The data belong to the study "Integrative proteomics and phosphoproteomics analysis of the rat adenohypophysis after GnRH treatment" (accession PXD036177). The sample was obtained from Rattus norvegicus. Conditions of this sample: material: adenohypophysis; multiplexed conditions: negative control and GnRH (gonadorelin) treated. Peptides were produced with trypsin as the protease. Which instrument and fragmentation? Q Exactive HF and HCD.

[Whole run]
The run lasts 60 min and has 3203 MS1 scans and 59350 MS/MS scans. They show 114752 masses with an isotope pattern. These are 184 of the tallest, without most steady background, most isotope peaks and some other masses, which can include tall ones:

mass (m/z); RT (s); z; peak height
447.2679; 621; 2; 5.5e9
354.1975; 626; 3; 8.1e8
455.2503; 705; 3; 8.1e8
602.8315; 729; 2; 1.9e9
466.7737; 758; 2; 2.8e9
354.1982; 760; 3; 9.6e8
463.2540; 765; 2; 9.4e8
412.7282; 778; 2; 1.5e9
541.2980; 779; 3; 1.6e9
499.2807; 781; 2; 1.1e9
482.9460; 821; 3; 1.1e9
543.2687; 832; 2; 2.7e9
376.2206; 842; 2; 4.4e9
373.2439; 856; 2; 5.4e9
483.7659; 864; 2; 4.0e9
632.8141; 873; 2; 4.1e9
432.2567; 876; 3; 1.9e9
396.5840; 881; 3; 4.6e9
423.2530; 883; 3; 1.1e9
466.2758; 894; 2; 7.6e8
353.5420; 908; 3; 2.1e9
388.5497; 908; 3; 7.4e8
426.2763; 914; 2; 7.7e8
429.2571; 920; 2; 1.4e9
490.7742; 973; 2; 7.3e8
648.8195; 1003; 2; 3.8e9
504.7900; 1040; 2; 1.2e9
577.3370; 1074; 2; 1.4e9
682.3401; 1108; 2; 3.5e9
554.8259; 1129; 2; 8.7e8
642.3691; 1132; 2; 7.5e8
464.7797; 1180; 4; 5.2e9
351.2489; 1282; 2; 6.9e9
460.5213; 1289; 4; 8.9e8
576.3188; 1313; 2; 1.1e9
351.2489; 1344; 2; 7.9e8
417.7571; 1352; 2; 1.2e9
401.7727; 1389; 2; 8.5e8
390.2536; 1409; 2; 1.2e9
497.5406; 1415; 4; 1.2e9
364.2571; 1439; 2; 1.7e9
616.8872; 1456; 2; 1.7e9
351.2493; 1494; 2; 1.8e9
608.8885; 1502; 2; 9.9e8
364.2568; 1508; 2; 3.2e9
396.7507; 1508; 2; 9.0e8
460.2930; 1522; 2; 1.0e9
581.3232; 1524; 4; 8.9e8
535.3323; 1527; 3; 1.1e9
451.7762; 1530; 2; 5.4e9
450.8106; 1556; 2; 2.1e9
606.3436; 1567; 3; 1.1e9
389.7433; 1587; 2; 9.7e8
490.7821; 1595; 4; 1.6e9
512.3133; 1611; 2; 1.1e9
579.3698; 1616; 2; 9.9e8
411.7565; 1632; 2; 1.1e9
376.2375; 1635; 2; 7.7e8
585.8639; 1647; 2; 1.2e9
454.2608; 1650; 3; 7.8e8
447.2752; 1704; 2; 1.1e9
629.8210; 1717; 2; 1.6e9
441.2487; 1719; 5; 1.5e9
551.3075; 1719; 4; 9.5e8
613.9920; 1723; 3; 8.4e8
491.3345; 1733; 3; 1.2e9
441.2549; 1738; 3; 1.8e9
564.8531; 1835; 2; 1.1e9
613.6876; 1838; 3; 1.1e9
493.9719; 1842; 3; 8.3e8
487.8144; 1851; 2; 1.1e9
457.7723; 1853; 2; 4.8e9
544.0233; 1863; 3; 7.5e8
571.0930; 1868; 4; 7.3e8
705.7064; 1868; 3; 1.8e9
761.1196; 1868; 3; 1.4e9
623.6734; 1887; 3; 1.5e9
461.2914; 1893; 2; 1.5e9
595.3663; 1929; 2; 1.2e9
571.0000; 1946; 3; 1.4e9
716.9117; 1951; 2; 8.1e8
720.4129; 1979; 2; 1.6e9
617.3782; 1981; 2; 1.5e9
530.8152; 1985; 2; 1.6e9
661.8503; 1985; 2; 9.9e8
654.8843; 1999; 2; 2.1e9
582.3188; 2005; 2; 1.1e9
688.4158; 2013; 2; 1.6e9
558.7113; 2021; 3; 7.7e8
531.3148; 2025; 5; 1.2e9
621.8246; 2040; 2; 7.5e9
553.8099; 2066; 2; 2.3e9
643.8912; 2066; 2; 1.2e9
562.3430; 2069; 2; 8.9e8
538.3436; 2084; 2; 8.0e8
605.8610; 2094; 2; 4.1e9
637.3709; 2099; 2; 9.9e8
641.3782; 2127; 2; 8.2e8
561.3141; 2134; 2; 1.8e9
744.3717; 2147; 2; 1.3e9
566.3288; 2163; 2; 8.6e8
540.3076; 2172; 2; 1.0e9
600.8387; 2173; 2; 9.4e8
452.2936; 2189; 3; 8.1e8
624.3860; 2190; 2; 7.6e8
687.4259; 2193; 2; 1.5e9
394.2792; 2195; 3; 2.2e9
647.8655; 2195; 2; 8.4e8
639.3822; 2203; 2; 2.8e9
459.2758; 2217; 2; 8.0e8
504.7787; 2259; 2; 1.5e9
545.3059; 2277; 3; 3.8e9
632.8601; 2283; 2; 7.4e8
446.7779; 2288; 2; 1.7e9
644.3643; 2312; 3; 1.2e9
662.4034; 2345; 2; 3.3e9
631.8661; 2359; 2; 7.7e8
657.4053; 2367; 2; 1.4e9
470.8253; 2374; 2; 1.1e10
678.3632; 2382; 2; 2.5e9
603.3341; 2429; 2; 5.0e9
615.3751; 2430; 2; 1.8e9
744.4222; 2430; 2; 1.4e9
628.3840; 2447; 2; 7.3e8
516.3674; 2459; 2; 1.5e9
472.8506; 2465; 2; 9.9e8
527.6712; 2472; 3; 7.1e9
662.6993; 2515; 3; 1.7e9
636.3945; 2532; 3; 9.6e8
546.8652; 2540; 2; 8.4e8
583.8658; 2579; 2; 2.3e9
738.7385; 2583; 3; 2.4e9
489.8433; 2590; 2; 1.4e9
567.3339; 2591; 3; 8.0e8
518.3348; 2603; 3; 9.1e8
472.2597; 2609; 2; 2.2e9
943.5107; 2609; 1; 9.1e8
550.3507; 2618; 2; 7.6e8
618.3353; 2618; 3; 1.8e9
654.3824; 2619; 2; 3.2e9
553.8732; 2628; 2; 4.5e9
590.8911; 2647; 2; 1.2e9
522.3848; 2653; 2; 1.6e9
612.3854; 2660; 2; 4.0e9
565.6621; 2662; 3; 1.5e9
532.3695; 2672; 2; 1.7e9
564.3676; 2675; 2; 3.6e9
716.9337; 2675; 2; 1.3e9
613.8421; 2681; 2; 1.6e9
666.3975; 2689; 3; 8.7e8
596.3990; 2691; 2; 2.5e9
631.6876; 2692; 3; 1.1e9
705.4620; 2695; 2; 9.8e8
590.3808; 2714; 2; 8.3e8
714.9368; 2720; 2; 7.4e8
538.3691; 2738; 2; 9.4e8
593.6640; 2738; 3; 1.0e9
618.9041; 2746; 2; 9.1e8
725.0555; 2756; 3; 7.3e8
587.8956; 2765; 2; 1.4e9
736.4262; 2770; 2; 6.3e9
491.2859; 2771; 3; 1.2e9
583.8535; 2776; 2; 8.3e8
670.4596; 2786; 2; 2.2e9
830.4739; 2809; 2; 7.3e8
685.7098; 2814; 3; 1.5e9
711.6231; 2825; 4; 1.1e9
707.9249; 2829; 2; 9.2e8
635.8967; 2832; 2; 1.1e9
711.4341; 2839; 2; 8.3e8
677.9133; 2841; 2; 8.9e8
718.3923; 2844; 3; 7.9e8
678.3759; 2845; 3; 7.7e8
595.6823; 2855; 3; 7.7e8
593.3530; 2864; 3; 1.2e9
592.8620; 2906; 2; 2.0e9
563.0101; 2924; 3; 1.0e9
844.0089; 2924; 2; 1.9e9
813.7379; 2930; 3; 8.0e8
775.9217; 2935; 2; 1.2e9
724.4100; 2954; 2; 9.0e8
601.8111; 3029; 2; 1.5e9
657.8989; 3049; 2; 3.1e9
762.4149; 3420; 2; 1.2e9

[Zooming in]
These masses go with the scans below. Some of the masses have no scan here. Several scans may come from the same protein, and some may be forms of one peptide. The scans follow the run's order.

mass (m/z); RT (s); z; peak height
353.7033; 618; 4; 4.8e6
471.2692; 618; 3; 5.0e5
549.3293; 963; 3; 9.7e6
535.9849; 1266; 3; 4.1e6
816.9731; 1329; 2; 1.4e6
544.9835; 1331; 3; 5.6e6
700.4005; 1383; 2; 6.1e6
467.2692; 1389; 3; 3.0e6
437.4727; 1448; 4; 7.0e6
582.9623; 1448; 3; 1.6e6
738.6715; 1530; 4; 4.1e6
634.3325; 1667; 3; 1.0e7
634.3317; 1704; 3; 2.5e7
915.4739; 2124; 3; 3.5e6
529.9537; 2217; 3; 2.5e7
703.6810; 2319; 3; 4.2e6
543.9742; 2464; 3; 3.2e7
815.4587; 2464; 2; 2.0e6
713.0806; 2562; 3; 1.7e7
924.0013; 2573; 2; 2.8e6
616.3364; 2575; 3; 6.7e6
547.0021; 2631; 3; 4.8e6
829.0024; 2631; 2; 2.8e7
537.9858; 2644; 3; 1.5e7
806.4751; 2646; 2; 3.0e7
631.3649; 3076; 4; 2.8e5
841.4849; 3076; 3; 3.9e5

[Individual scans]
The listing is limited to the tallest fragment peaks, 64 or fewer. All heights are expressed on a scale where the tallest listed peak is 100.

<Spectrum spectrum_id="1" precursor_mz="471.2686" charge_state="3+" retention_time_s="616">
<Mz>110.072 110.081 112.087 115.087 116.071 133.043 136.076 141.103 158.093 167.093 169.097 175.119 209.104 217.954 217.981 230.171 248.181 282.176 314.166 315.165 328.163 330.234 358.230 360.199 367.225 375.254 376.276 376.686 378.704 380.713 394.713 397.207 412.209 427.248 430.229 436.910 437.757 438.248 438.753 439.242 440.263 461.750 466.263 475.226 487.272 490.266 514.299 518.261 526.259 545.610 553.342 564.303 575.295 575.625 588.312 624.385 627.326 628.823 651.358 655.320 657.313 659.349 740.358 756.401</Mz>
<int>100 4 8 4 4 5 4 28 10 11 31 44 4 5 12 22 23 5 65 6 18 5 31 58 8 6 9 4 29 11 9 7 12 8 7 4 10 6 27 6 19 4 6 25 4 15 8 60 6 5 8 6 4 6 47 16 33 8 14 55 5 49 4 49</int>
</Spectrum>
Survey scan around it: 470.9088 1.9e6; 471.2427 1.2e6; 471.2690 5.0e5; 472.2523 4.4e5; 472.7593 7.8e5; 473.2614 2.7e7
Fragment ions: 175.12 y1, 440.26 y4, 553.34 y5, 624.39 y6, 367.23 b1, 514.30 b2, 651.36 b3, 394.71 b4^2, 430.23 b5^2, 158.09 y1-NH3, 110.07 H immonium, 112.09 R-NH3 immonium, 230.17 cleaved tag
Sequence: (tmt)-HFHHALPPAR [99%]
From: Neurosecretory protein VGF (Vgf, P20156)
Likely also present: (tmt)-QC(cam)HPALDGQR/3 at m/z 470.91, with 360.20 y3, 475.23 y4, 518.26 b2, 588.31 y5, 655.32 b3, 659.35 y6, 756.40 y7

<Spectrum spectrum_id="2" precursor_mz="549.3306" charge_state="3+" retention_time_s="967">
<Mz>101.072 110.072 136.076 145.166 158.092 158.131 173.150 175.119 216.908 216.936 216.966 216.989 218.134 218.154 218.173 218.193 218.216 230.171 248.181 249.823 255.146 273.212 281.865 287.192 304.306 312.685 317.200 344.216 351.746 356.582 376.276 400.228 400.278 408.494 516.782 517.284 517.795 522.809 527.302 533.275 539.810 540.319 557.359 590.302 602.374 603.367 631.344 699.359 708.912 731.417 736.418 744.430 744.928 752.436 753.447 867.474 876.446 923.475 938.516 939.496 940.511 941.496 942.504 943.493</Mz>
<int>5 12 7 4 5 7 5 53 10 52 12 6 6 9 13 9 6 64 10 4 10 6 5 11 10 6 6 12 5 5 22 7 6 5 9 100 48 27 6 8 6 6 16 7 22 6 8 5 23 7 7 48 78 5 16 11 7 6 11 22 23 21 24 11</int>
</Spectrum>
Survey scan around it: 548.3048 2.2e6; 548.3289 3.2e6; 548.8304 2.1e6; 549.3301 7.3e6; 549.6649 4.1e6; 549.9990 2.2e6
Fragment ions: 376.28 y1, 602.37 y3, 557.36 y6^2, 317.20 b1, 533.28 b3, 590.30 b4, 522.81 b6^2, 230.17 cleaved tag
Sequence: (tmt)-SSEGPK(tmt)PEK(tmt) [55%]
From: Proline-rich coiled-coil 2C (Prrc2c, A0ABK0LXS5), if the peptide is right

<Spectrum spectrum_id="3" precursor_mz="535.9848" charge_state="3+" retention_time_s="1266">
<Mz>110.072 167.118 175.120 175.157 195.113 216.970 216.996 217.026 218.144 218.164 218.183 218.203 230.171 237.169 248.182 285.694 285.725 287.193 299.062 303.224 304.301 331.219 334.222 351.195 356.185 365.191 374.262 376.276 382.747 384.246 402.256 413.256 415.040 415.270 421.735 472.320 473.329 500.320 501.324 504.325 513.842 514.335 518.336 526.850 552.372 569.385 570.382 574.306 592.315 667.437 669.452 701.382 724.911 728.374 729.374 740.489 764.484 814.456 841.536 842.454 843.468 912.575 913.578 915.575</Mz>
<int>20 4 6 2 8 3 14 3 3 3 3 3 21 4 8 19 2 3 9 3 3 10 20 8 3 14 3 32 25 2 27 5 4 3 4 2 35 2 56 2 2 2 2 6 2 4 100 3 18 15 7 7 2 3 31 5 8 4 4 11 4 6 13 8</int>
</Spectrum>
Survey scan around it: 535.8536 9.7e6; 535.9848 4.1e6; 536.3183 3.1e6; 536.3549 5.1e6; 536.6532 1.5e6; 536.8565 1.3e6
Fragment ions: 376.28 y1, 473.33 y2, 237.17 y2^2, 570.38 y3, 285.69 y3^2, 667.44 y4, 334.22 y4^2, 764.48 y5, 382.75 y5^2, 331.22 b1, 592.32 b4, 729.37 b5, 365.19 b5^2, 842.45 b6, 421.74 b6^2, 552.37 y3-H2O, 574.31 b4-H2O, 356.19 b5-H2O^2, 303.22 a1, 701.38 a5, 167.12 internal-PP-CO, 195.11 internal-PP, 110.07 H immonium, 230.17 cleaved tag
Sequence: (tmt)-TSSSHLPPPPK(tmt) [99%]
From: Proline-rich coiled-coil 2C (Prrc2c, A0ABK0LXS5)

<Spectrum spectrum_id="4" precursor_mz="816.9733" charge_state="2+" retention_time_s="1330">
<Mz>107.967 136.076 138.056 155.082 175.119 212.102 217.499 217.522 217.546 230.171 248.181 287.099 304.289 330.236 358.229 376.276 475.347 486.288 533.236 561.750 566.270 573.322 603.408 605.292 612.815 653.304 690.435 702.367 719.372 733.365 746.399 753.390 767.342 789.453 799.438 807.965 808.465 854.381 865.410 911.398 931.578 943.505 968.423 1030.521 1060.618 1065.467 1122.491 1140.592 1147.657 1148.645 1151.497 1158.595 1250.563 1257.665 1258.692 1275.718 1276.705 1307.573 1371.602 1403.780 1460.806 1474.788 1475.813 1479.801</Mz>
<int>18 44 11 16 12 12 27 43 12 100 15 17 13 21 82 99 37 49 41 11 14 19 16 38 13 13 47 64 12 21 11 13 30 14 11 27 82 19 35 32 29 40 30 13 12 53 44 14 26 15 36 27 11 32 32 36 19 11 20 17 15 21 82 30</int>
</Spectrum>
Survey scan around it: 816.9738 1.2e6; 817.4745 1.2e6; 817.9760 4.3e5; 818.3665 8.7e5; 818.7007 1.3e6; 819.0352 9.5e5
Fragment ions: 376.28 y1, 475.35 y2, 603.41 y3, 690.44 y4, 931.58 y6, 1060.62 y7, 1147.66 y8, 1275.72 y9, 358.23 b1, 486.29 b2, 573.32 b3, 702.37 b4, 943.51 b6, 1158.60 b8, 1257.67 b9, 1258.69 y9-NH3, 1140.59 b8-H2O, 330.24 a1, 807.97 precursor-H2O^2, 808.47 precursor-NH3^2, 230.17 cleaved tag
Sequence: (tmt)-QQSELQSQVK(tmt) [99%]
From: Lasp-2 (Nebl, A6JM82)

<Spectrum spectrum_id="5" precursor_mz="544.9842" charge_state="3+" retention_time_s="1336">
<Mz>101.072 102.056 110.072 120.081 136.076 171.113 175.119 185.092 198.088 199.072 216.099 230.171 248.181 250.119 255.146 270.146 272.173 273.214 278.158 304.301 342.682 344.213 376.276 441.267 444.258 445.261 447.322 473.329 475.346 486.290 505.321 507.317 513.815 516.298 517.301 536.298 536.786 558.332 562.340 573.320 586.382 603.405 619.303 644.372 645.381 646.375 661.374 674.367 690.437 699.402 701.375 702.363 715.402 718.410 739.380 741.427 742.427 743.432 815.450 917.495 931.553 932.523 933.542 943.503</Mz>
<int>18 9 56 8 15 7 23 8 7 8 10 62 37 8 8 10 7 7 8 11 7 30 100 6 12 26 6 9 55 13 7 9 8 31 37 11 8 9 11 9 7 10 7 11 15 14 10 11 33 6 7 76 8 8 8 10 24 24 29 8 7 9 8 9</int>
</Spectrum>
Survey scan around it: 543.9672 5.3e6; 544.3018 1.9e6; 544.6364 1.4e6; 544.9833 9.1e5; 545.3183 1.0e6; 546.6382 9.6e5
Same neutral mass as scan 4, in a different charge state and at about the same time. Recurring here: scan 4's b2, b3, b4, b6, y1, y2, y3 and y4.
Fragment ions: 376.28 y1, 475.35 y2, 603.41 y3, 690.44 y4, 486.29 b2, 573.32 b3, 702.36 b4, 815.45 b5, 943.50 b6, 586.38 y3-NH3, 674.37 a4, 101.07 Q immonium, 102.06 E immonium, 230.17 cleaved tag
Sequence: (tmt)-QQSELQSQVK(tmt) [99%]
From: Lasp-2 (Nebl, A6JM82)

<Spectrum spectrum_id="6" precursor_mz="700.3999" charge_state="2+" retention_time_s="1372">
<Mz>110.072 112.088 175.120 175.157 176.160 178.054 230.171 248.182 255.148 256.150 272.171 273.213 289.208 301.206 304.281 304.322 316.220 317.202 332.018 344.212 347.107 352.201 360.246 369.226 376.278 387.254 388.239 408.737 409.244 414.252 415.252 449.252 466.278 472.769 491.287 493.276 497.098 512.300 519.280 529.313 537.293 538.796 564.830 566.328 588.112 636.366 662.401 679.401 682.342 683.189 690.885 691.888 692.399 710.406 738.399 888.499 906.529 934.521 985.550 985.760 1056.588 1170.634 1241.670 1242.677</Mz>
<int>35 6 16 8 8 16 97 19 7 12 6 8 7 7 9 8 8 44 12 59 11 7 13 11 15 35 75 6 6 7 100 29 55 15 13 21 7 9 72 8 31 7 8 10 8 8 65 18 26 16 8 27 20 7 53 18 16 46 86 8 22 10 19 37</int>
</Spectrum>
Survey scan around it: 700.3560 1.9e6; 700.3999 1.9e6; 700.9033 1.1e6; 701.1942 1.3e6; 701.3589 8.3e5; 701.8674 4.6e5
Fragment ions: 175.12 y1, 272.17 y2, 369.23 y3, 466.28 y4, 662.40 y6, 888.50 y8, 985.55 y9, 493.28 y9^2, 1056.59 y10, 344.21 b1, 415.25 b2, 512.30 b3, 738.40 b5, 934.52 b7, 255.15 y2-NH3, 352.20 y3-NH3, 449.25 y4-NH3, 316.22 a1, 387.25 a2, 710.41 a5, 906.53 a7, 691.89 precursor-NH3^2, 112.09 R-NH3 immonium, 230.17 cleaved tag
Sequence: (tmt)-NAPPEPVPPPR [99%]
From: Neurosecretory protein VGF (Vgf, P20156)

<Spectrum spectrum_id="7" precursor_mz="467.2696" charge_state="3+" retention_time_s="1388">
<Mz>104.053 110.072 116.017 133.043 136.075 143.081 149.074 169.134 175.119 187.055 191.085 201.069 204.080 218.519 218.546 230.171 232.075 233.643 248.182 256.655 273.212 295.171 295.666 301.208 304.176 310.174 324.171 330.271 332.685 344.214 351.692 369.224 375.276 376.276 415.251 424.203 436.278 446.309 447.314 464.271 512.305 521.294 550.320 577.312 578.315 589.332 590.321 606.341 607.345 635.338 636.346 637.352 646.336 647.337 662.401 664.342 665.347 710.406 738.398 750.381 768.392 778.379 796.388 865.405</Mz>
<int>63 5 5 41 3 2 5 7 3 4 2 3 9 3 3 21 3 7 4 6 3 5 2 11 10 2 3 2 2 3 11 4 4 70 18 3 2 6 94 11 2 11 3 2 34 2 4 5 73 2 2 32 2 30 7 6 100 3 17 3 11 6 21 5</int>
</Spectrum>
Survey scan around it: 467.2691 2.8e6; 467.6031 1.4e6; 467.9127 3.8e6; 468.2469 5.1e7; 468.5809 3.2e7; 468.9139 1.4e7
Same neutral mass as scan 6, at another charge and at about the same time. Recurring here: that scan's b1, b2, b3, b5, y1, y3 and y6.
Fragment ions: 175.12 y1, 369.22 y3, 233.64 y4^2, 662.40 y6, 344.21 b1, 415.25 b2, 512.31 b3, 738.40 b5, 710.41 a5, 230.17 cleaved tag
Sequence: (tmt)-NAPPEPVPPPR [90%]
From: Neurosecretory protein VGF (Vgf, P20156)
Likely also present: (tmt)-AYGGSMC(cam)AK(tmt)/3 at m/z 468.25, with 376.28 y1, 447.31 y2, 464.27 b2, 521.29 b3, 578.32 b4, 607.35 y3, 665.35 b5, 796.39 b6

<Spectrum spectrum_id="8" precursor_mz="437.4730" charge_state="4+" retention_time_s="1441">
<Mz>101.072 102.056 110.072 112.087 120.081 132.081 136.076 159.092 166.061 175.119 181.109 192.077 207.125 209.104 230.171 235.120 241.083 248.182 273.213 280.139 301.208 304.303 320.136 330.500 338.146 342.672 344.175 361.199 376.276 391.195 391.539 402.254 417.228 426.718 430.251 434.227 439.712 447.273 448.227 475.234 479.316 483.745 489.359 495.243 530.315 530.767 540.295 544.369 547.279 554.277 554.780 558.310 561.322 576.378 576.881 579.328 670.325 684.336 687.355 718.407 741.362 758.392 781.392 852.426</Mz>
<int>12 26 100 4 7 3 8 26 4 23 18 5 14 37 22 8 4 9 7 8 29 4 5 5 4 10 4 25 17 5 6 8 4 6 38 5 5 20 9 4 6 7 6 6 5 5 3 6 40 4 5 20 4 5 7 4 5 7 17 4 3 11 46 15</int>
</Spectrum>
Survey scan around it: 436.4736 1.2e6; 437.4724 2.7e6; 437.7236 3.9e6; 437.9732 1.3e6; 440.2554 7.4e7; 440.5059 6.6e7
Fragment ions: 175.12 y1, 361.20 y2, 547.28 y3, 684.34 y4, 342.67 y4^2, 781.39 y5, 391.20 y5^2, 852.43 y6, 426.72 y6^2, 495.24 y7^2, 330.50 y7^3, 530.77 y8^2, 301.21 b1, 430.25 b2, 558.31 b3, 687.36 b4, 758.39 b5, 448.23 b6^2, 483.75 b7^2, 344.18 y2-NH3, 540.30 b3-H2O, 670.33 b4-NH3, 741.36 b5-NH3, 439.71 b6-NH3^2, 475.23 b7-NH3^2, 273.21 a1, 402.25 a2, 530.32 a3, 181.11 internal-AH-CO, 207.13 internal-PH-CO, 209.10 internal-AH, 235.12 internal-PH, 280.14 internal-AHA, 320.14 internal-EAH-H2O, 338.15 internal-EAH, 101.07 Q immonium, 102.06 E immonium, 110.07 H immonium, 112.09 R-NH3 immonium, 159.09 W immonium, 230.17 cleaved tag
Sequence: (tmt)-AEQEAHAPHWWR [99%]
From: Large ribosomal subunit protein mL38 (Mrpl38, Q5PQN9)

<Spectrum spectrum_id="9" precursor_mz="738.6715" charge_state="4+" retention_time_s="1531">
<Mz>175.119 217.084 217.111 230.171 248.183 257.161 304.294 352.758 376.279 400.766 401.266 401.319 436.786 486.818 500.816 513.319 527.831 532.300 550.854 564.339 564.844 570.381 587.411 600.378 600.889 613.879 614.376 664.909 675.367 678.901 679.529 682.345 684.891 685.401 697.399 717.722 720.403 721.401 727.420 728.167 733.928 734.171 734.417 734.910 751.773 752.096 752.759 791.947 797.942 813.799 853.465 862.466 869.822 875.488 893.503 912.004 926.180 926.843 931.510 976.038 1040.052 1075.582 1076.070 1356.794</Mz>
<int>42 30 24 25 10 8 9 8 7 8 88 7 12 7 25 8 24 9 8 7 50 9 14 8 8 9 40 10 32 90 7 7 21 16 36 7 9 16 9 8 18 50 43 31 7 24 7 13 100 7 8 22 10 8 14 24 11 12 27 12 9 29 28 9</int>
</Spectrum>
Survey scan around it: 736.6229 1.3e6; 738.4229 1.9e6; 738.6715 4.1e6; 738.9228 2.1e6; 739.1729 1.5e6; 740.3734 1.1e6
Fragment ions: 175.12 y1, 513.32 y5, 257.16 y5^2, 697.40 y7, 527.83 y8^2, 684.89 y11^2, 797.94 y13^2, 532.30 y13^3, 862.47 y14^2, 912.00 y15^2, 976.04 y16^2, 1040.05 y17^2, 1075.58 y18^2, 401.27 b3^2, 436.79 b4^2, 500.82 b5^2, 564.84 b6^2, 614.38 b7^2, 1356.79 b8, 678.90 b8^2, 727.42 b9^2, 791.95 b10^2, 752.10 b14^3, 926.18 b20^3, 853.47 y14-H2O^2, 875.49 b12-H2O^2, 733.93 precursor-H2O^4, 734.17 precursor-NH3^4, 230.17 cleaved tag, 734.42 precursor-NH3^4+i
Sequence: (tmt)-VK(tmt)DAQQVEPEGQEK(tmt)PSPAAVR picked at isotope +1 [99%]
From: Proline-rich coiled-coil 2C (Prrc2c, A0ABK0LXS5)

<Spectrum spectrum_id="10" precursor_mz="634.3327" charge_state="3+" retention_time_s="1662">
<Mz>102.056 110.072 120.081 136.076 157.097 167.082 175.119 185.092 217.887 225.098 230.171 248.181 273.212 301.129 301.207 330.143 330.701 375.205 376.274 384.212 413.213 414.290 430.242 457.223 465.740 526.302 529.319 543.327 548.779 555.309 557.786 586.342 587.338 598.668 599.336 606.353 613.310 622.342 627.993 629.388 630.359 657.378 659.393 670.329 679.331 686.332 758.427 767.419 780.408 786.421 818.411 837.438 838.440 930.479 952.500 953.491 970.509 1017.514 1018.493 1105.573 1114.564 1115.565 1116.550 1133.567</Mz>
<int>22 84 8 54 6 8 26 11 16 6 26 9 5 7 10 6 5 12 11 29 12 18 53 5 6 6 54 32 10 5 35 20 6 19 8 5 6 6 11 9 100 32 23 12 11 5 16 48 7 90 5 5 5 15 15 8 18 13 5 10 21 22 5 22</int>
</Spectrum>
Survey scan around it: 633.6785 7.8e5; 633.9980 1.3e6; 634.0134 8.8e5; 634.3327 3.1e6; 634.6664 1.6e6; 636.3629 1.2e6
Fragment ions: 175.12 y1, 430.24 y4, 543.33 y5, 630.36 y6, 767.42 y7, 384.21 y7^2, 930.48 y8, 465.74 y8^2, 1017.51 y9, 1114.56 y10, 557.79 y10^2, 686.33 y13^2, 301.21 b1, 414.29 b2, 529.32 b3, 586.34 b4, 657.38 b5, 786.42 b6, 970.51 b8, 1133.57 b9, 679.33 b11^2, 413.21 y4-NH3, 526.30 y5-NH3, 375.21 y7-H2O^2, 548.78 y10-H2O^2, 952.50 b8-H2O, 1115.57 b9-H2O, 1116.55 b9-NH3, 670.33 b11-H2O^2, 273.21 a1, 758.43 a6, 1105.57 a9, 627.99 precursor-H2O^3, 157.10 internal-PS-CO, 167.08 internal-PS-H2O, 185.09 internal-PS, 225.10 internal-HS, 301.13 internal-YH, 102.06 E immonium, 110.07 H immonium, 136.08 Y immonium, 230.17 cleaved tag
Sequence: (tmt)-ALN(deam)GAEPSYHSLPSAR picked at isotope +1 [90%]
From: Ragulator complex protein LAMTOR1 (Lamtor1, Q6P791)

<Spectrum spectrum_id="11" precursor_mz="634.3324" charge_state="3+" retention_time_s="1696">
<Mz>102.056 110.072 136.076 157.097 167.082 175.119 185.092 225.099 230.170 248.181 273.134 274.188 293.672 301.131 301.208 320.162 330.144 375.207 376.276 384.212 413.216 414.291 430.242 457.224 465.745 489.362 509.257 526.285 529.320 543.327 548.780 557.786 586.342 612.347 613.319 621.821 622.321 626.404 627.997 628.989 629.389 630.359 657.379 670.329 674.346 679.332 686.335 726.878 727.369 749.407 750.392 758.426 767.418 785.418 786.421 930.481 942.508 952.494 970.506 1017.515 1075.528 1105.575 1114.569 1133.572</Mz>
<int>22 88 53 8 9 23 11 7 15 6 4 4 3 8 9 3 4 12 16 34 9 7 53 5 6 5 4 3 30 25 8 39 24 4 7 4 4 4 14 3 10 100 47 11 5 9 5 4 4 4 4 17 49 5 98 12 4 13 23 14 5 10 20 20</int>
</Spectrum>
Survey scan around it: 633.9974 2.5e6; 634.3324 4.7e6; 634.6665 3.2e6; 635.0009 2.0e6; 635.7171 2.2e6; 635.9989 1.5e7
Fragment ions: 175.12 y1, 430.24 y4, 543.33 y5, 630.36 y6, 767.42 y7, 384.21 y7^2, 930.48 y8, 465.75 y8^2, 1017.52 y9, 509.26 y9^2, 1114.57 y10, 557.79 y10^2, 686.34 y13^2, 301.21 b1, 414.29 b2, 529.32 b3, 586.34 b4, 657.38 b5, 786.42 b6, 970.51 b8, 1133.57 b9, 679.33 b11^2, 413.22 y4-NH3, 612.35 y6-H2O, 749.41 y7-H2O, 750.39 y7-NH3, 375.21 y7-H2O^2, 548.78 y10-H2O^2, 952.49 b8-H2O, 670.33 b11-H2O^2, 726.88 b12-H2O^2, 727.37 b12-NH3^2, 758.43 a6, 942.51 a8, 1105.58 a9, 628.00 precursor-H2O^3, 157.10 internal-PS-CO, 167.08 internal-PS-H2O, 185.09 internal-PS, 225.10 internal-HS, 273.13 internal-YH-CO, 301.13 internal-YH, 102.06 E immonium, 110.07 H immonium, 136.08 Y immonium, 230.17 cleaved tag
Sequence: (tmt)-ALN(deam)GAEPSYHSLPSAR picked at isotope +1 [90%]
From: Ragulator complex protein LAMTOR1 (Lamtor1, Q6P791)

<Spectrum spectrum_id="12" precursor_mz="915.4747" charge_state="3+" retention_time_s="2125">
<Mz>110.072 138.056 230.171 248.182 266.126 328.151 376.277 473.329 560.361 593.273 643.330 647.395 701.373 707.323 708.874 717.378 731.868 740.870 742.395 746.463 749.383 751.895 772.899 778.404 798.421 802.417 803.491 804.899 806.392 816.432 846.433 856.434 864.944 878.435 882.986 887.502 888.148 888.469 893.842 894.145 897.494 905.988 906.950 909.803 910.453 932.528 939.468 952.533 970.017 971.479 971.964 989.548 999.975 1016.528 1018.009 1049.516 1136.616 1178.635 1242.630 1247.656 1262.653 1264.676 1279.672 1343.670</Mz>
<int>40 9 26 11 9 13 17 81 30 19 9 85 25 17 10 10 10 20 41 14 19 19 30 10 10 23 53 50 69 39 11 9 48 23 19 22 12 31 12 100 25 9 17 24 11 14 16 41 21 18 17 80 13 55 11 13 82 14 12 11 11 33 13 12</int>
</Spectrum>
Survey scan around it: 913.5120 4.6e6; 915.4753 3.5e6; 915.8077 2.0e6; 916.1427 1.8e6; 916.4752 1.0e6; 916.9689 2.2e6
Fragment ions: 376.28 y1, 473.33 y2, 560.36 y3, 647.40 y4, 746.46 y5, 803.49 y6, 932.53 y7, 989.55 y8, 1136.62 y9, 1264.68 y10, 701.37 y11^2, 751.90 y12^2, 864.94 y14^2, 970.02 y16^2, 707.32 b4, 806.39 b5, 1016.53 b7, 1242.63 b9, 1343.67 b10, 740.87 b11^2, 804.90 b12^2, 878.44 b13^2, 906.95 b14^2, 999.98 b16^2, 1049.52 b17^2, 1247.66 y10-NH3, 856.43 y14-NH3^2, 643.33 b4-CH4SO, 742.40 b5-CH4SO, 952.53 b7-CH4SO, 1178.64 b9-CH4SO, 1279.67 b10-CH4SO, 731.87 b11-H2O^2, 778.40 a5, 894.15 precursor-CH4SO^3, 909.80 precursor-NH3^3, 266.13 internal-HQ, 328.15 internal-PET, 593.27 internal-PETHQ, 110.07 H immonium, 230.17 cleaved tag
Sequence: (tmt)-M(ox)SENVPLPETHQFGEGVSSPK(tmt) [99%]
From: Neurosecretory protein VGF (Vgf, P20156)

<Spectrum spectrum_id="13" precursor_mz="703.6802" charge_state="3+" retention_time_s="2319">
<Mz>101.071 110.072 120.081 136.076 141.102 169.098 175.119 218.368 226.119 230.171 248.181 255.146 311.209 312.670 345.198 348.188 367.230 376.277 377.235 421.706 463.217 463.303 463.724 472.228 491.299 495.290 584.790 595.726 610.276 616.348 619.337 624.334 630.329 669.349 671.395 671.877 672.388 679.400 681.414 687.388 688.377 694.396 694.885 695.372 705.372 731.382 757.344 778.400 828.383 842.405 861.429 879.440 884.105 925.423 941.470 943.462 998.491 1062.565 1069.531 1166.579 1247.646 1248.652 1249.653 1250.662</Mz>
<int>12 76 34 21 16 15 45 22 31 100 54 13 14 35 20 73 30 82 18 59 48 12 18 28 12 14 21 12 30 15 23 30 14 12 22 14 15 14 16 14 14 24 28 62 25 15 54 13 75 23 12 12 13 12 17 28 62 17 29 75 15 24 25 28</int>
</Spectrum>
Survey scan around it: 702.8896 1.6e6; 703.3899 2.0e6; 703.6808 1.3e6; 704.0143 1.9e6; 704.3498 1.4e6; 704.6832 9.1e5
Fragment ions: 175.12 y1, 610.28 y4, 757.34 y5, 828.38 y6, 941.47 y7, 998.49 y8, 1069.53 y9, 1166.58 y10, 367.23 b1, 495.29 b2, 624.33 b3, 312.67 b3^2, 695.37 b4, 348.19 b4^2, 842.41 b5, 421.71 b5^2, 943.46 b6, 472.23 b6^2, 584.79 b9^2, 879.44 b14-NH3^2, 141.10 internal-PA-CO, 169.10 internal-PA, 226.12 internal-PAG, 101.07 Q immonium, 110.07 H immonium, 120.08 F immonium, 230.17 cleaved tag
Sequence: (tmt)-HQEAM(ox)TPAGLAFFQC(cam)R [99%]
From: Large ribosomal subunit protein mL38 (Mrpl38, Q5PQN9)

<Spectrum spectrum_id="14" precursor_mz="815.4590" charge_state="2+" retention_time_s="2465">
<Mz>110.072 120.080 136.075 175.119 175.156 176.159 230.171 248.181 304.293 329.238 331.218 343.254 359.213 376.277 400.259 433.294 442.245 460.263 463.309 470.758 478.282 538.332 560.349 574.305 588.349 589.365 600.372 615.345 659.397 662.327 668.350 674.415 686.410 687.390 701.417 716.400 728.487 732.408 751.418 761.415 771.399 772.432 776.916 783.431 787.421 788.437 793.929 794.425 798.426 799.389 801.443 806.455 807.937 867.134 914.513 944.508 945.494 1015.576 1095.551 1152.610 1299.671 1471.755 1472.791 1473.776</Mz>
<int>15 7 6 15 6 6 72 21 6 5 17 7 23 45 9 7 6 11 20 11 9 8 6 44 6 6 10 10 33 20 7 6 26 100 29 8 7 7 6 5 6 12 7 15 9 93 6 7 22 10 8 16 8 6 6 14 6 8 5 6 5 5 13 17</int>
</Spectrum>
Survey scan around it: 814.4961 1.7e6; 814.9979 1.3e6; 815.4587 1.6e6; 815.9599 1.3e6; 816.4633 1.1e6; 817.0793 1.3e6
Fragment ions: 376.28 y1, 686.41 y3, 801.44 y4, 914.51 y5, 1015.58 y6, 1152.61 y7, 1299.67 y8, 331.22 b1, 478.28 b2, 615.35 b3, 716.40 b4, 944.51 b6, 783.43 y4-H2O, 806.46 precursor-H2O^2, 110.07 H immonium, 120.08 F immonium, 136.08 Y immonium, 230.17 cleaved tag
Sequence: (tmt)-TFHTLDFYK(tmt) [99%]
From: Large ribosomal subunit protein mL38 (Mrpl38, Q5PQN9)

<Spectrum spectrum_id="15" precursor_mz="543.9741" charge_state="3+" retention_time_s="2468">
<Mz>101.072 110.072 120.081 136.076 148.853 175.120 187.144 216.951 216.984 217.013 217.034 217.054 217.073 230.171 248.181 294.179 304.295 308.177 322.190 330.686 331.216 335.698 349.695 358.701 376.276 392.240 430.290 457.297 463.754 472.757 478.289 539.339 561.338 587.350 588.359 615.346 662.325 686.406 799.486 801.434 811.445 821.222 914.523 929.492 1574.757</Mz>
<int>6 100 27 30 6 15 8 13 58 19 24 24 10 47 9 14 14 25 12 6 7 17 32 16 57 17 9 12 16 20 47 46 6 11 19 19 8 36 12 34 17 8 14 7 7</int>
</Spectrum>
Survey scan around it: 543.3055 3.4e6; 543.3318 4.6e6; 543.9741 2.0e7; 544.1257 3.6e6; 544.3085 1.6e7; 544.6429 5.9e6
Same neutral mass as scan 14, at another charge and at about the same time. The peaks in common include scan 14's b1, b2, b3, y1, y3, y4 and y5.
Fragment ions: 376.28 y1, 539.34 y2, 686.41 y3, 801.43 y4, 914.52 y5, 331.22 b1, 478.29 b2, 615.35 b3, 308.18 b3^2, 358.70 b4^2, 472.76 b6^2, 349.70 b4-H2O^2, 463.75 b6-H2O^2, 587.35 a3, 110.07 H immonium, 120.08 F immonium, 136.08 Y immonium, 230.17 cleaved tag
Sequence: (tmt)-TFHTLDFYK(tmt) [99%]
From: Large ribosomal subunit protein mL38 (Mrpl38, Q5PQN9)

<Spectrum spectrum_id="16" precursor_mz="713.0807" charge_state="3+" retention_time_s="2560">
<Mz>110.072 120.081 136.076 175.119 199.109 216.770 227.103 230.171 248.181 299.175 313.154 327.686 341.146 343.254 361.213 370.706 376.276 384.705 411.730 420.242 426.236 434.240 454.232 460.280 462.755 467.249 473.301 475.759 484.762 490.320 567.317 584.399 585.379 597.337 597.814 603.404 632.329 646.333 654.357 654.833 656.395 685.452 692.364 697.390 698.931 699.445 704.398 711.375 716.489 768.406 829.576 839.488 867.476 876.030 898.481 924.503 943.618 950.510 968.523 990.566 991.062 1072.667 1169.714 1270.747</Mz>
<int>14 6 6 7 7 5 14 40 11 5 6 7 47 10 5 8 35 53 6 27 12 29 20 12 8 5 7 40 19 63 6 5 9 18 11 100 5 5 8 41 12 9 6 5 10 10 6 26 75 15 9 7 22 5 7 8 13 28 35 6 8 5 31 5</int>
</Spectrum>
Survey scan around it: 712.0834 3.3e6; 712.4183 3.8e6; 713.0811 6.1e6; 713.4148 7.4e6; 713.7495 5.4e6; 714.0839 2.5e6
Fragment ions: 376.28 y1, 490.32 y2, 603.40 y3, 716.49 y4, 829.58 y5, 943.62 y6, 1072.67 y7, 1169.71 y8, 1270.75 y9, 839.49 y13^2, 361.21 b1, 460.28 b2, 597.34 b3, 299.18 b3^2, 654.36 b4, 327.69 b4^2, 768.41 b5, 384.71 b5^2, 867.48 b6, 434.24 b6^2, 968.52 b7, 484.76 b7^2, 597.81 b9^2, 654.83 b10^2, 711.38 b11^2, 473.30 y2-NH3, 950.51 b7-H2O, 475.76 b7-H2O^2, 199.11 internal-TP, 227.10 internal-PE, 341.15 internal-PEN, 454.23 internal-PENI, 567.32 internal-PENII, 110.07 H immonium, 230.17 cleaved tag
Sequence: (tmt)-MVHGNVTPENIILNK(tmt) [99%]
From: SCY1-like protein 2 (Scyl2, A0A0G2JVC2)

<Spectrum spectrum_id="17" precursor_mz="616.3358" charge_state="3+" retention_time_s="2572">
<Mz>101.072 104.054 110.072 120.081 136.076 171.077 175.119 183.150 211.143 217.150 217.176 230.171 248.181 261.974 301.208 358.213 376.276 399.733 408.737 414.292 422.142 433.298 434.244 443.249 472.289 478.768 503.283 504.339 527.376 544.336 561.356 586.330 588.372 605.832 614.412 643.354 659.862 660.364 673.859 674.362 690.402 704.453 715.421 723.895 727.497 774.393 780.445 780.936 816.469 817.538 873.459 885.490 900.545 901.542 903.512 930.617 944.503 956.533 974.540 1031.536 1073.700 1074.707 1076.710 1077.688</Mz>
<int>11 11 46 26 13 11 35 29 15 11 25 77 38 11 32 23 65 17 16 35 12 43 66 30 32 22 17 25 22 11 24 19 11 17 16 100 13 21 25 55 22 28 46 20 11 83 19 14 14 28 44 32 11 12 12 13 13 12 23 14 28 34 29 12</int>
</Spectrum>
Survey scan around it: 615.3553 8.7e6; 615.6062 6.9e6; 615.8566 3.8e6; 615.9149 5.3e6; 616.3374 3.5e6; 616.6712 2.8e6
Fragment ions: 175.12 y1, 472.29 y4, 586.33 y5, 643.35 y6, 774.39 y7, 873.46 y8, 944.50 y9, 1031.54 y10, 715.42 b5, 816.47 b6, 903.51 b7, 974.54 b8, 358.21 y3-NH3, 885.49 b7-H2O, 956.53 b8-H2O, 104.05 M immonium, 230.17 cleaved tag
Sequence: (tmt)-VTADVTSAVMGNPVTR [99%]
From: SCY1-like protein 2 (Scyl2, A0A0G2JVC2)

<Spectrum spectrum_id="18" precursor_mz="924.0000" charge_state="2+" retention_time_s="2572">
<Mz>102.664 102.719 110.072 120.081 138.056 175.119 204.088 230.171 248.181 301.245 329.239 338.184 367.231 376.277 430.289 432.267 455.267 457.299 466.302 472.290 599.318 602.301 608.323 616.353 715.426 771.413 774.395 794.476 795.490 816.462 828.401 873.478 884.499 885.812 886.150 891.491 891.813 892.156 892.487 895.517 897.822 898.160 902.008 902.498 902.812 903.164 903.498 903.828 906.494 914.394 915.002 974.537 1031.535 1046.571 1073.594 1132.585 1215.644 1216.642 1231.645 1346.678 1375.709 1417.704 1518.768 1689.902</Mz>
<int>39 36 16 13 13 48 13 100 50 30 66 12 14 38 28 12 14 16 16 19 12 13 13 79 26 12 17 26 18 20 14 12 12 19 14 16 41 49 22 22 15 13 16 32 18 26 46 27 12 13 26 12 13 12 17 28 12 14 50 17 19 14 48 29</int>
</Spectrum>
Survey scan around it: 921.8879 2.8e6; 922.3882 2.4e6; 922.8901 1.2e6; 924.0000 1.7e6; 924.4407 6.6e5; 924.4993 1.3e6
The same neutral mass as scan 17, in a different charge state and at about the same time. The peaks in common include that scan's b6, b7, b8, y1, y4, y7, y8 and y10.
Fragment ions: 175.12 y1, 472.29 y4, 774.40 y7, 873.48 y8, 1031.54 y10, 1132.59 y11, 1231.65 y12, 1346.68 y13, 1417.70 y14, 1518.77 y15, 329.24 b1, 430.29 b2, 616.35 b4, 715.43 b5, 816.46 b6, 903.50 b7, 974.54 b8, 1073.59 b9, 1375.71 b12, 455.27 y4-NH3, 301.25 a1, 915.00 precursor-H2O^2, 230.17 cleaved tag
Sequence: (tmt)-VTADVTSAVMGNPVTR [99%]
From: SCY1-like protein 2 (Scyl2, A0A0G2JVC2)

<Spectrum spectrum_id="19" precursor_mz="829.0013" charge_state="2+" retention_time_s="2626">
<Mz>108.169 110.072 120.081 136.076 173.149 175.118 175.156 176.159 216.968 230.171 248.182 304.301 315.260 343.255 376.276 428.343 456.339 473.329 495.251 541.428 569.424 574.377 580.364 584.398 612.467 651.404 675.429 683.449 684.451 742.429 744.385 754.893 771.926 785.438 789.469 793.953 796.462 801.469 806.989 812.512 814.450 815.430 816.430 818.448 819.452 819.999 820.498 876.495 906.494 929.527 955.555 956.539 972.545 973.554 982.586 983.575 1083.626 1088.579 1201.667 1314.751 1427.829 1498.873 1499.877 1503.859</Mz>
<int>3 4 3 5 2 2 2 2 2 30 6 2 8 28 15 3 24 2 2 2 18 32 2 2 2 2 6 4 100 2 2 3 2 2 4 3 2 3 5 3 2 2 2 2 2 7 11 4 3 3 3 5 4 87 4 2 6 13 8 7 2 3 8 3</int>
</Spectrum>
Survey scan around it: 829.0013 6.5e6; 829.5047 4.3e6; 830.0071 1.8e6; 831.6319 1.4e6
Fragment ions: 376.28 y1, 574.38 y3, 675.43 y4, 789.47 y5, 876.50 y6, 973.55 y7, 1088.58 y8, 1201.67 y9, 1314.75 y10, 343.26 b1, 456.34 b2, 569.42 b3, 684.45 b4, 982.59 b7, 1083.63 b8, 315.26 a1, 428.34 a2, 541.43 a3, 820.00 precursor-H2O^2, 230.17 cleaved tag, 820.50 precursor-H2O^2+i
Sequence: (tmt)-LLLDPSNTPTK(tmt) [99%]
From: Ragulator complex protein LAMTOR1 (Lamtor1, Q6P791)

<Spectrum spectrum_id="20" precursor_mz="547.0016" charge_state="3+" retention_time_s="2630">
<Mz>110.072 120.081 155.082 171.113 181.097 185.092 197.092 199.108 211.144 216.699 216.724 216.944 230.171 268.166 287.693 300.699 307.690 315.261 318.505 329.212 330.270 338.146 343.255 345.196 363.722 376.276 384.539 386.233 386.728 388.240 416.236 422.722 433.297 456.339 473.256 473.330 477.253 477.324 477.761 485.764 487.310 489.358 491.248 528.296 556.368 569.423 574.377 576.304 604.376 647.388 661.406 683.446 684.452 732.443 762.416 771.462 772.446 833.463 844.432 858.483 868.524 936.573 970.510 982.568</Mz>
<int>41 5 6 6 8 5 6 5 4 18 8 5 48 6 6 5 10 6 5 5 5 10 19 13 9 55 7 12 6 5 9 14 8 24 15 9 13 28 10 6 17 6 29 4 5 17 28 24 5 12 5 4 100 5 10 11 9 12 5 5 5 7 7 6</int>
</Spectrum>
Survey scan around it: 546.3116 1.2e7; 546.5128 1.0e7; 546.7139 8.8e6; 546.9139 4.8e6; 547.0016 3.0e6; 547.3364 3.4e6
Compared with scan 19, this peptide measures about 18.01 Da lighter. Recurring here: that scan's b1, b2, b3, b4, y1 and y3. Moved by the same mass: that scan's y5 to 771.46, y6 to 858.48.
Fragment ions: 376.28 y1, 477.32 y2, 574.38 y3, 287.69 y3^2, 329.21 y4^2, 771.46 y5, 386.23 y5^2, 858.48 y6, 343.26 b1, 456.34 b2, 569.42 b3, 684.45 b4, 556.37 y3-H2O, 315.26 a1, 171.11 internal-PT-CO, 181.10 internal-T(-h2o)P, 185.09 internal-PS, 199.11 internal-PT, 230.17 cleaved tag
Sequence: (tmt)-LLLDPSNT(-h2o)PTK(tmt) [85%]; alternatively (tmt)-LLLDPS(-h2o)NTPTK(tmt) [5%]
These differ only in where the modification sits.
From: Ragulator complex protein LAMTOR1 (Lamtor1, Q6P791)

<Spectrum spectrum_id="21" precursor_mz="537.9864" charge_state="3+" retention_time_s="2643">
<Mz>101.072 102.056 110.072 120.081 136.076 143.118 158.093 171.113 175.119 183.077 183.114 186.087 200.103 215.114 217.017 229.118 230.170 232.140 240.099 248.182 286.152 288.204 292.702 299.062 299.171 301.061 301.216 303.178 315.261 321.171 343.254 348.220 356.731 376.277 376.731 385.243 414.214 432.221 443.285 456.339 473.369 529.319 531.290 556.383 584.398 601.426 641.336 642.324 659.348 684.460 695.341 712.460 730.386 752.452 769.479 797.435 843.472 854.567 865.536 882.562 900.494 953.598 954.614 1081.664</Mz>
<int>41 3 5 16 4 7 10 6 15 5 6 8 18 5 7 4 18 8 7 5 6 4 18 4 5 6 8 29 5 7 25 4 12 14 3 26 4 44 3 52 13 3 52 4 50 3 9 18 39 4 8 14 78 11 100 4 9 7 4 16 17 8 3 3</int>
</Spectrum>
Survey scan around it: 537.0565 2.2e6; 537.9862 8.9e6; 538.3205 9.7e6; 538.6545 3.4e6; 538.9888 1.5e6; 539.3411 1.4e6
Fragment ions: 175.12 y1, 232.14 y2, 303.18 y3, 432.22 y4, 531.29 y5, 659.35 y6, 730.39 y7, 843.47 y8, 900.49 y9, 343.25 b1, 456.34 b2, 584.40 b3, 712.46 b4, 769.48 b5, 882.56 b6, 953.60 b7, 1081.66 b8, 158.09 y1-NH3, 215.11 y2-NH3, 286.15 y3-NH3, 414.21 y4-H2O, 641.34 y6-H2O, 642.32 y6-NH3, 321.17 y6-H2O^2, 752.45 b5-NH3, 865.54 b6-NH3, 315.26 a1, 684.46 a4, 854.57 a6, 143.12 internal-GL-CO, 171.11 internal-GL, 186.09 internal-QG, 200.10 internal-AQ, 229.12 internal-VE, 299.17 internal-QGL, 101.07 Q immonium, 102.06 E immonium, 230.17 cleaved tag
Sequence: (tmt)-LLQQGLAQVEAGR [99%]
From: Neurosecretory protein VGF (Vgf, P20156)

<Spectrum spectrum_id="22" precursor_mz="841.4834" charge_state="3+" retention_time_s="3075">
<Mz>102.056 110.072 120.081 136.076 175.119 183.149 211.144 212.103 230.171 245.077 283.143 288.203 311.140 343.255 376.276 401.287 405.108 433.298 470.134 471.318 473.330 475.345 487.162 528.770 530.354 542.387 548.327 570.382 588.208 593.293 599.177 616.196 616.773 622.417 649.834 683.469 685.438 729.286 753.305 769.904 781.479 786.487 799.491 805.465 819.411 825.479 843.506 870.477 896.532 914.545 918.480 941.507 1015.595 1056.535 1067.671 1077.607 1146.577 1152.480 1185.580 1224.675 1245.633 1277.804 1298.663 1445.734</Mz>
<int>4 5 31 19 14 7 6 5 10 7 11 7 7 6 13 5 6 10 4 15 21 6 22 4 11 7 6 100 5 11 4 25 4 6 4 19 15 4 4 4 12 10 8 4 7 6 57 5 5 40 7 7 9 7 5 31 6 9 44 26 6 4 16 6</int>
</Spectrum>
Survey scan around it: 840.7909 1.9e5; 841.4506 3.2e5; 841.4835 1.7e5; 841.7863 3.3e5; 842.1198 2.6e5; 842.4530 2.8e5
Fragment ions: 376.28 y1, 473.33 y2, 683.47 y4, 1067.67 y8, 1277.80 y10, 819.41 b5, 918.48 b6, 1146.58 b8, 1245.63 b9, 843.51 y14-H2O^2, 102.06 E immonium, 230.17 cleaved tag
Sequence: (tmt)-MEDTLVNNVPLPSSLPLPK(tmt) [85%]; alternatively (tmt)-MEDTLVNNVPLPSSLLPPK(tmt) [5%]
The order of two neighbouring residues is in doubt.
From: Proline-rich coiled-coil 2C (Prrc2c, A0ABK0LXS5)
Likely also present: (tmt)-IQVPNC(cam)DEIFYAGTGNLLLR/3 at m/z 841.45, with 175.12 y1, 288.20 y2, 401.29 y3, 570.38 b3, 685.44 y6, 781.48 b5, 786.49 y7, 914.55 y9, 941.51 b6, 1056.54 b7, 1077.61 y10, 1185.58 b8, 1224.68 y11, 1298.66 b9, 1445.73 b10

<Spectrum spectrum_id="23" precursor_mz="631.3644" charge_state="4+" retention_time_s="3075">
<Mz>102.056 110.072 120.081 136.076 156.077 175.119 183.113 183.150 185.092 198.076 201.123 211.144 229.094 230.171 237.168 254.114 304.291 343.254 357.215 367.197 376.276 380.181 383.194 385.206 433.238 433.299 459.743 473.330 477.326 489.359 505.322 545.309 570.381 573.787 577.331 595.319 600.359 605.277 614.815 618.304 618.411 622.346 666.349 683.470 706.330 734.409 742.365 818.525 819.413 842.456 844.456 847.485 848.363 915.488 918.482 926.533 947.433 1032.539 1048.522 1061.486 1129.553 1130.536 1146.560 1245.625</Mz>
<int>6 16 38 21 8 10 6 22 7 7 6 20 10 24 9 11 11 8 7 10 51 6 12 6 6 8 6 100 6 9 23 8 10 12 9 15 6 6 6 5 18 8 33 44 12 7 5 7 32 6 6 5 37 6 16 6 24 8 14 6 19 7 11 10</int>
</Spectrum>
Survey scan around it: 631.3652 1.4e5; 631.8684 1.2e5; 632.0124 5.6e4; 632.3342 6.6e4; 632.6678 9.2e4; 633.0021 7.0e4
Same neutral mass as scan 22, in a different charge state and at about the same time. Recurring here: scan 22's b5, b6, b8, b9, y1, y2 and y4.
Fragment ions: 376.28 y1, 473.33 y2, 237.17 y2^2, 683.47 y4, 605.28 b3, 706.33 b4, 819.41 b5, 918.48 b6, 1146.56 b8, 1245.63 b9, 1129.55 b8-NH3, 385.21 internal-LPSS, 102.06 E immonium, 230.17 cleaved tag
Sequence: (tmt)-MEDTLVNNVPLPSSLPLPK(tmt) [99%]
From: Proline-rich coiled-coil 2C (Prrc2c, A0ABK0LXS5)

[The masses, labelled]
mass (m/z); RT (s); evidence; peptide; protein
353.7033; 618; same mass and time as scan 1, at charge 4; (tmt)-HFHHALPPAR; Vgf
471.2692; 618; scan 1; (tmt)-HFHHALPPAR; Vgf
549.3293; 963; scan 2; (tmt)-SSEGPK(tmt)PEK(tmt) (uncertain); Prrc2c, if the peptide is right
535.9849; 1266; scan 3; (tmt)-TSSSHLPPPPK(tmt); Prrc2c
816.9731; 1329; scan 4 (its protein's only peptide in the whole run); (tmt)-QQSELQSQVK(tmt); Nebl (rests on one peptide)
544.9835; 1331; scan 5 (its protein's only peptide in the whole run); (tmt)-QQSELQSQVK(tmt); Nebl (rests on one peptide)
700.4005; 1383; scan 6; (tmt)-NAPPEPVPPPR; Vgf
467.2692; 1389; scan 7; (tmt)-NAPPEPVPPPR; Vgf
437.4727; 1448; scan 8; (tmt)-AEQEAHAPHWWR; Mrpl38
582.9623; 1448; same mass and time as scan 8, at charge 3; (tmt)-AEQEAHAPHWWR; Mrpl38
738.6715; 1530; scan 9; (tmt)-VK(tmt)DAQQVEPEGQEK(tmt)PSPAAVR picked at isotope +1; Prrc2c
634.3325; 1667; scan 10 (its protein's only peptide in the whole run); (tmt)-ALN(deam)GAEPSYHSLPSAR picked at isotope +1; Lamtor1 (rests on one peptide)
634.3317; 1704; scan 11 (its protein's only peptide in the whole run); (tmt)-ALN(deam)GAEPSYHSLPSAR picked at isotope +1; Lamtor1 (rests on one peptide)
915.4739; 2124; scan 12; (tmt)-M(ox)SENVPLPETHQFGEGVSSPK(tmt); Vgf
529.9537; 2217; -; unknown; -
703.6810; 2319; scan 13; (tmt)-HQEAM(ox)TPAGLAFFQC(cam)R; Mrpl38
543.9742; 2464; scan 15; (tmt)-TFHTLDFYK(tmt); Mrpl38
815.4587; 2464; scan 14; (tmt)-TFHTLDFYK(tmt); Mrpl38
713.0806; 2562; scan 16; (tmt)-MVHGNVTPENIILNK(tmt); Scyl2
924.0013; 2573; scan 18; (tmt)-VTADVTSAVMGNPVTR; Scyl2
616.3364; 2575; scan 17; (tmt)-VTADVTSAVMGNPVTR; Scyl2
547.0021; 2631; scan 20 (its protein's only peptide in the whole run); (tmt)-LLLDPSNT(-h2o)PTK(tmt) (site uncertain); Lamtor1 (rests on one peptide)
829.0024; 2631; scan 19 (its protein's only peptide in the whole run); (tmt)-LLLDPSNTPTK(tmt); Lamtor1 (rests on one peptide)
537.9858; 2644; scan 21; (tmt)-LLQQGLAQVEAGR; Vgf
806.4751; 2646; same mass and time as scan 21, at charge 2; (tmt)-LLQQGLAQVEAGR; Vgf
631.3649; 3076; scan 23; (tmt)-MEDTLVNNVPLPSSLPLPK(tmt); Prrc2c
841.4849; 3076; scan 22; (tmt)-MEDTLVNNVPLPSSLPLPK(tmt); Prrc2c

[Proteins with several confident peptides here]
- Scans 1, 6, 7, 12 and 21: 4 peptides of Neurosecretory protein VGF (Vgf, P20156). These scans cover residues 238-258, 299-311, 489-499 and 567-576 of its 617 residues.
- Scans 3, 9, 22 and 23: 3 peptides of Proline-rich coiled-coil 2C (Prrc2c, A0ABK0LXS5). These scans cover residues 400-410, 2092-2112 and 2172-2190 of its 2864 residues. Scan 2 may belong here too.
- Scans 8, 13, 14 and 15: 3 peptides of Large ribosomal subunit protein mL38 (Mrpl38, Q5PQN9). These scans cover residues 61-72, 297-305 and 307-322 of its 380 residues.
- Scans 10, 11, 19 and 20: 2 peptides of Ragulator complex protein LAMTOR1 (Lamtor1, Q6P791). These scans cover residues 21-47 of its 161 residues.
- Scans 16, 17 and 18: 2 peptides of SCY1-like protein 2 (Scyl2, A0A0G2JVC2). These scans cover residues 15-30 and 174-188 of its 934 residues.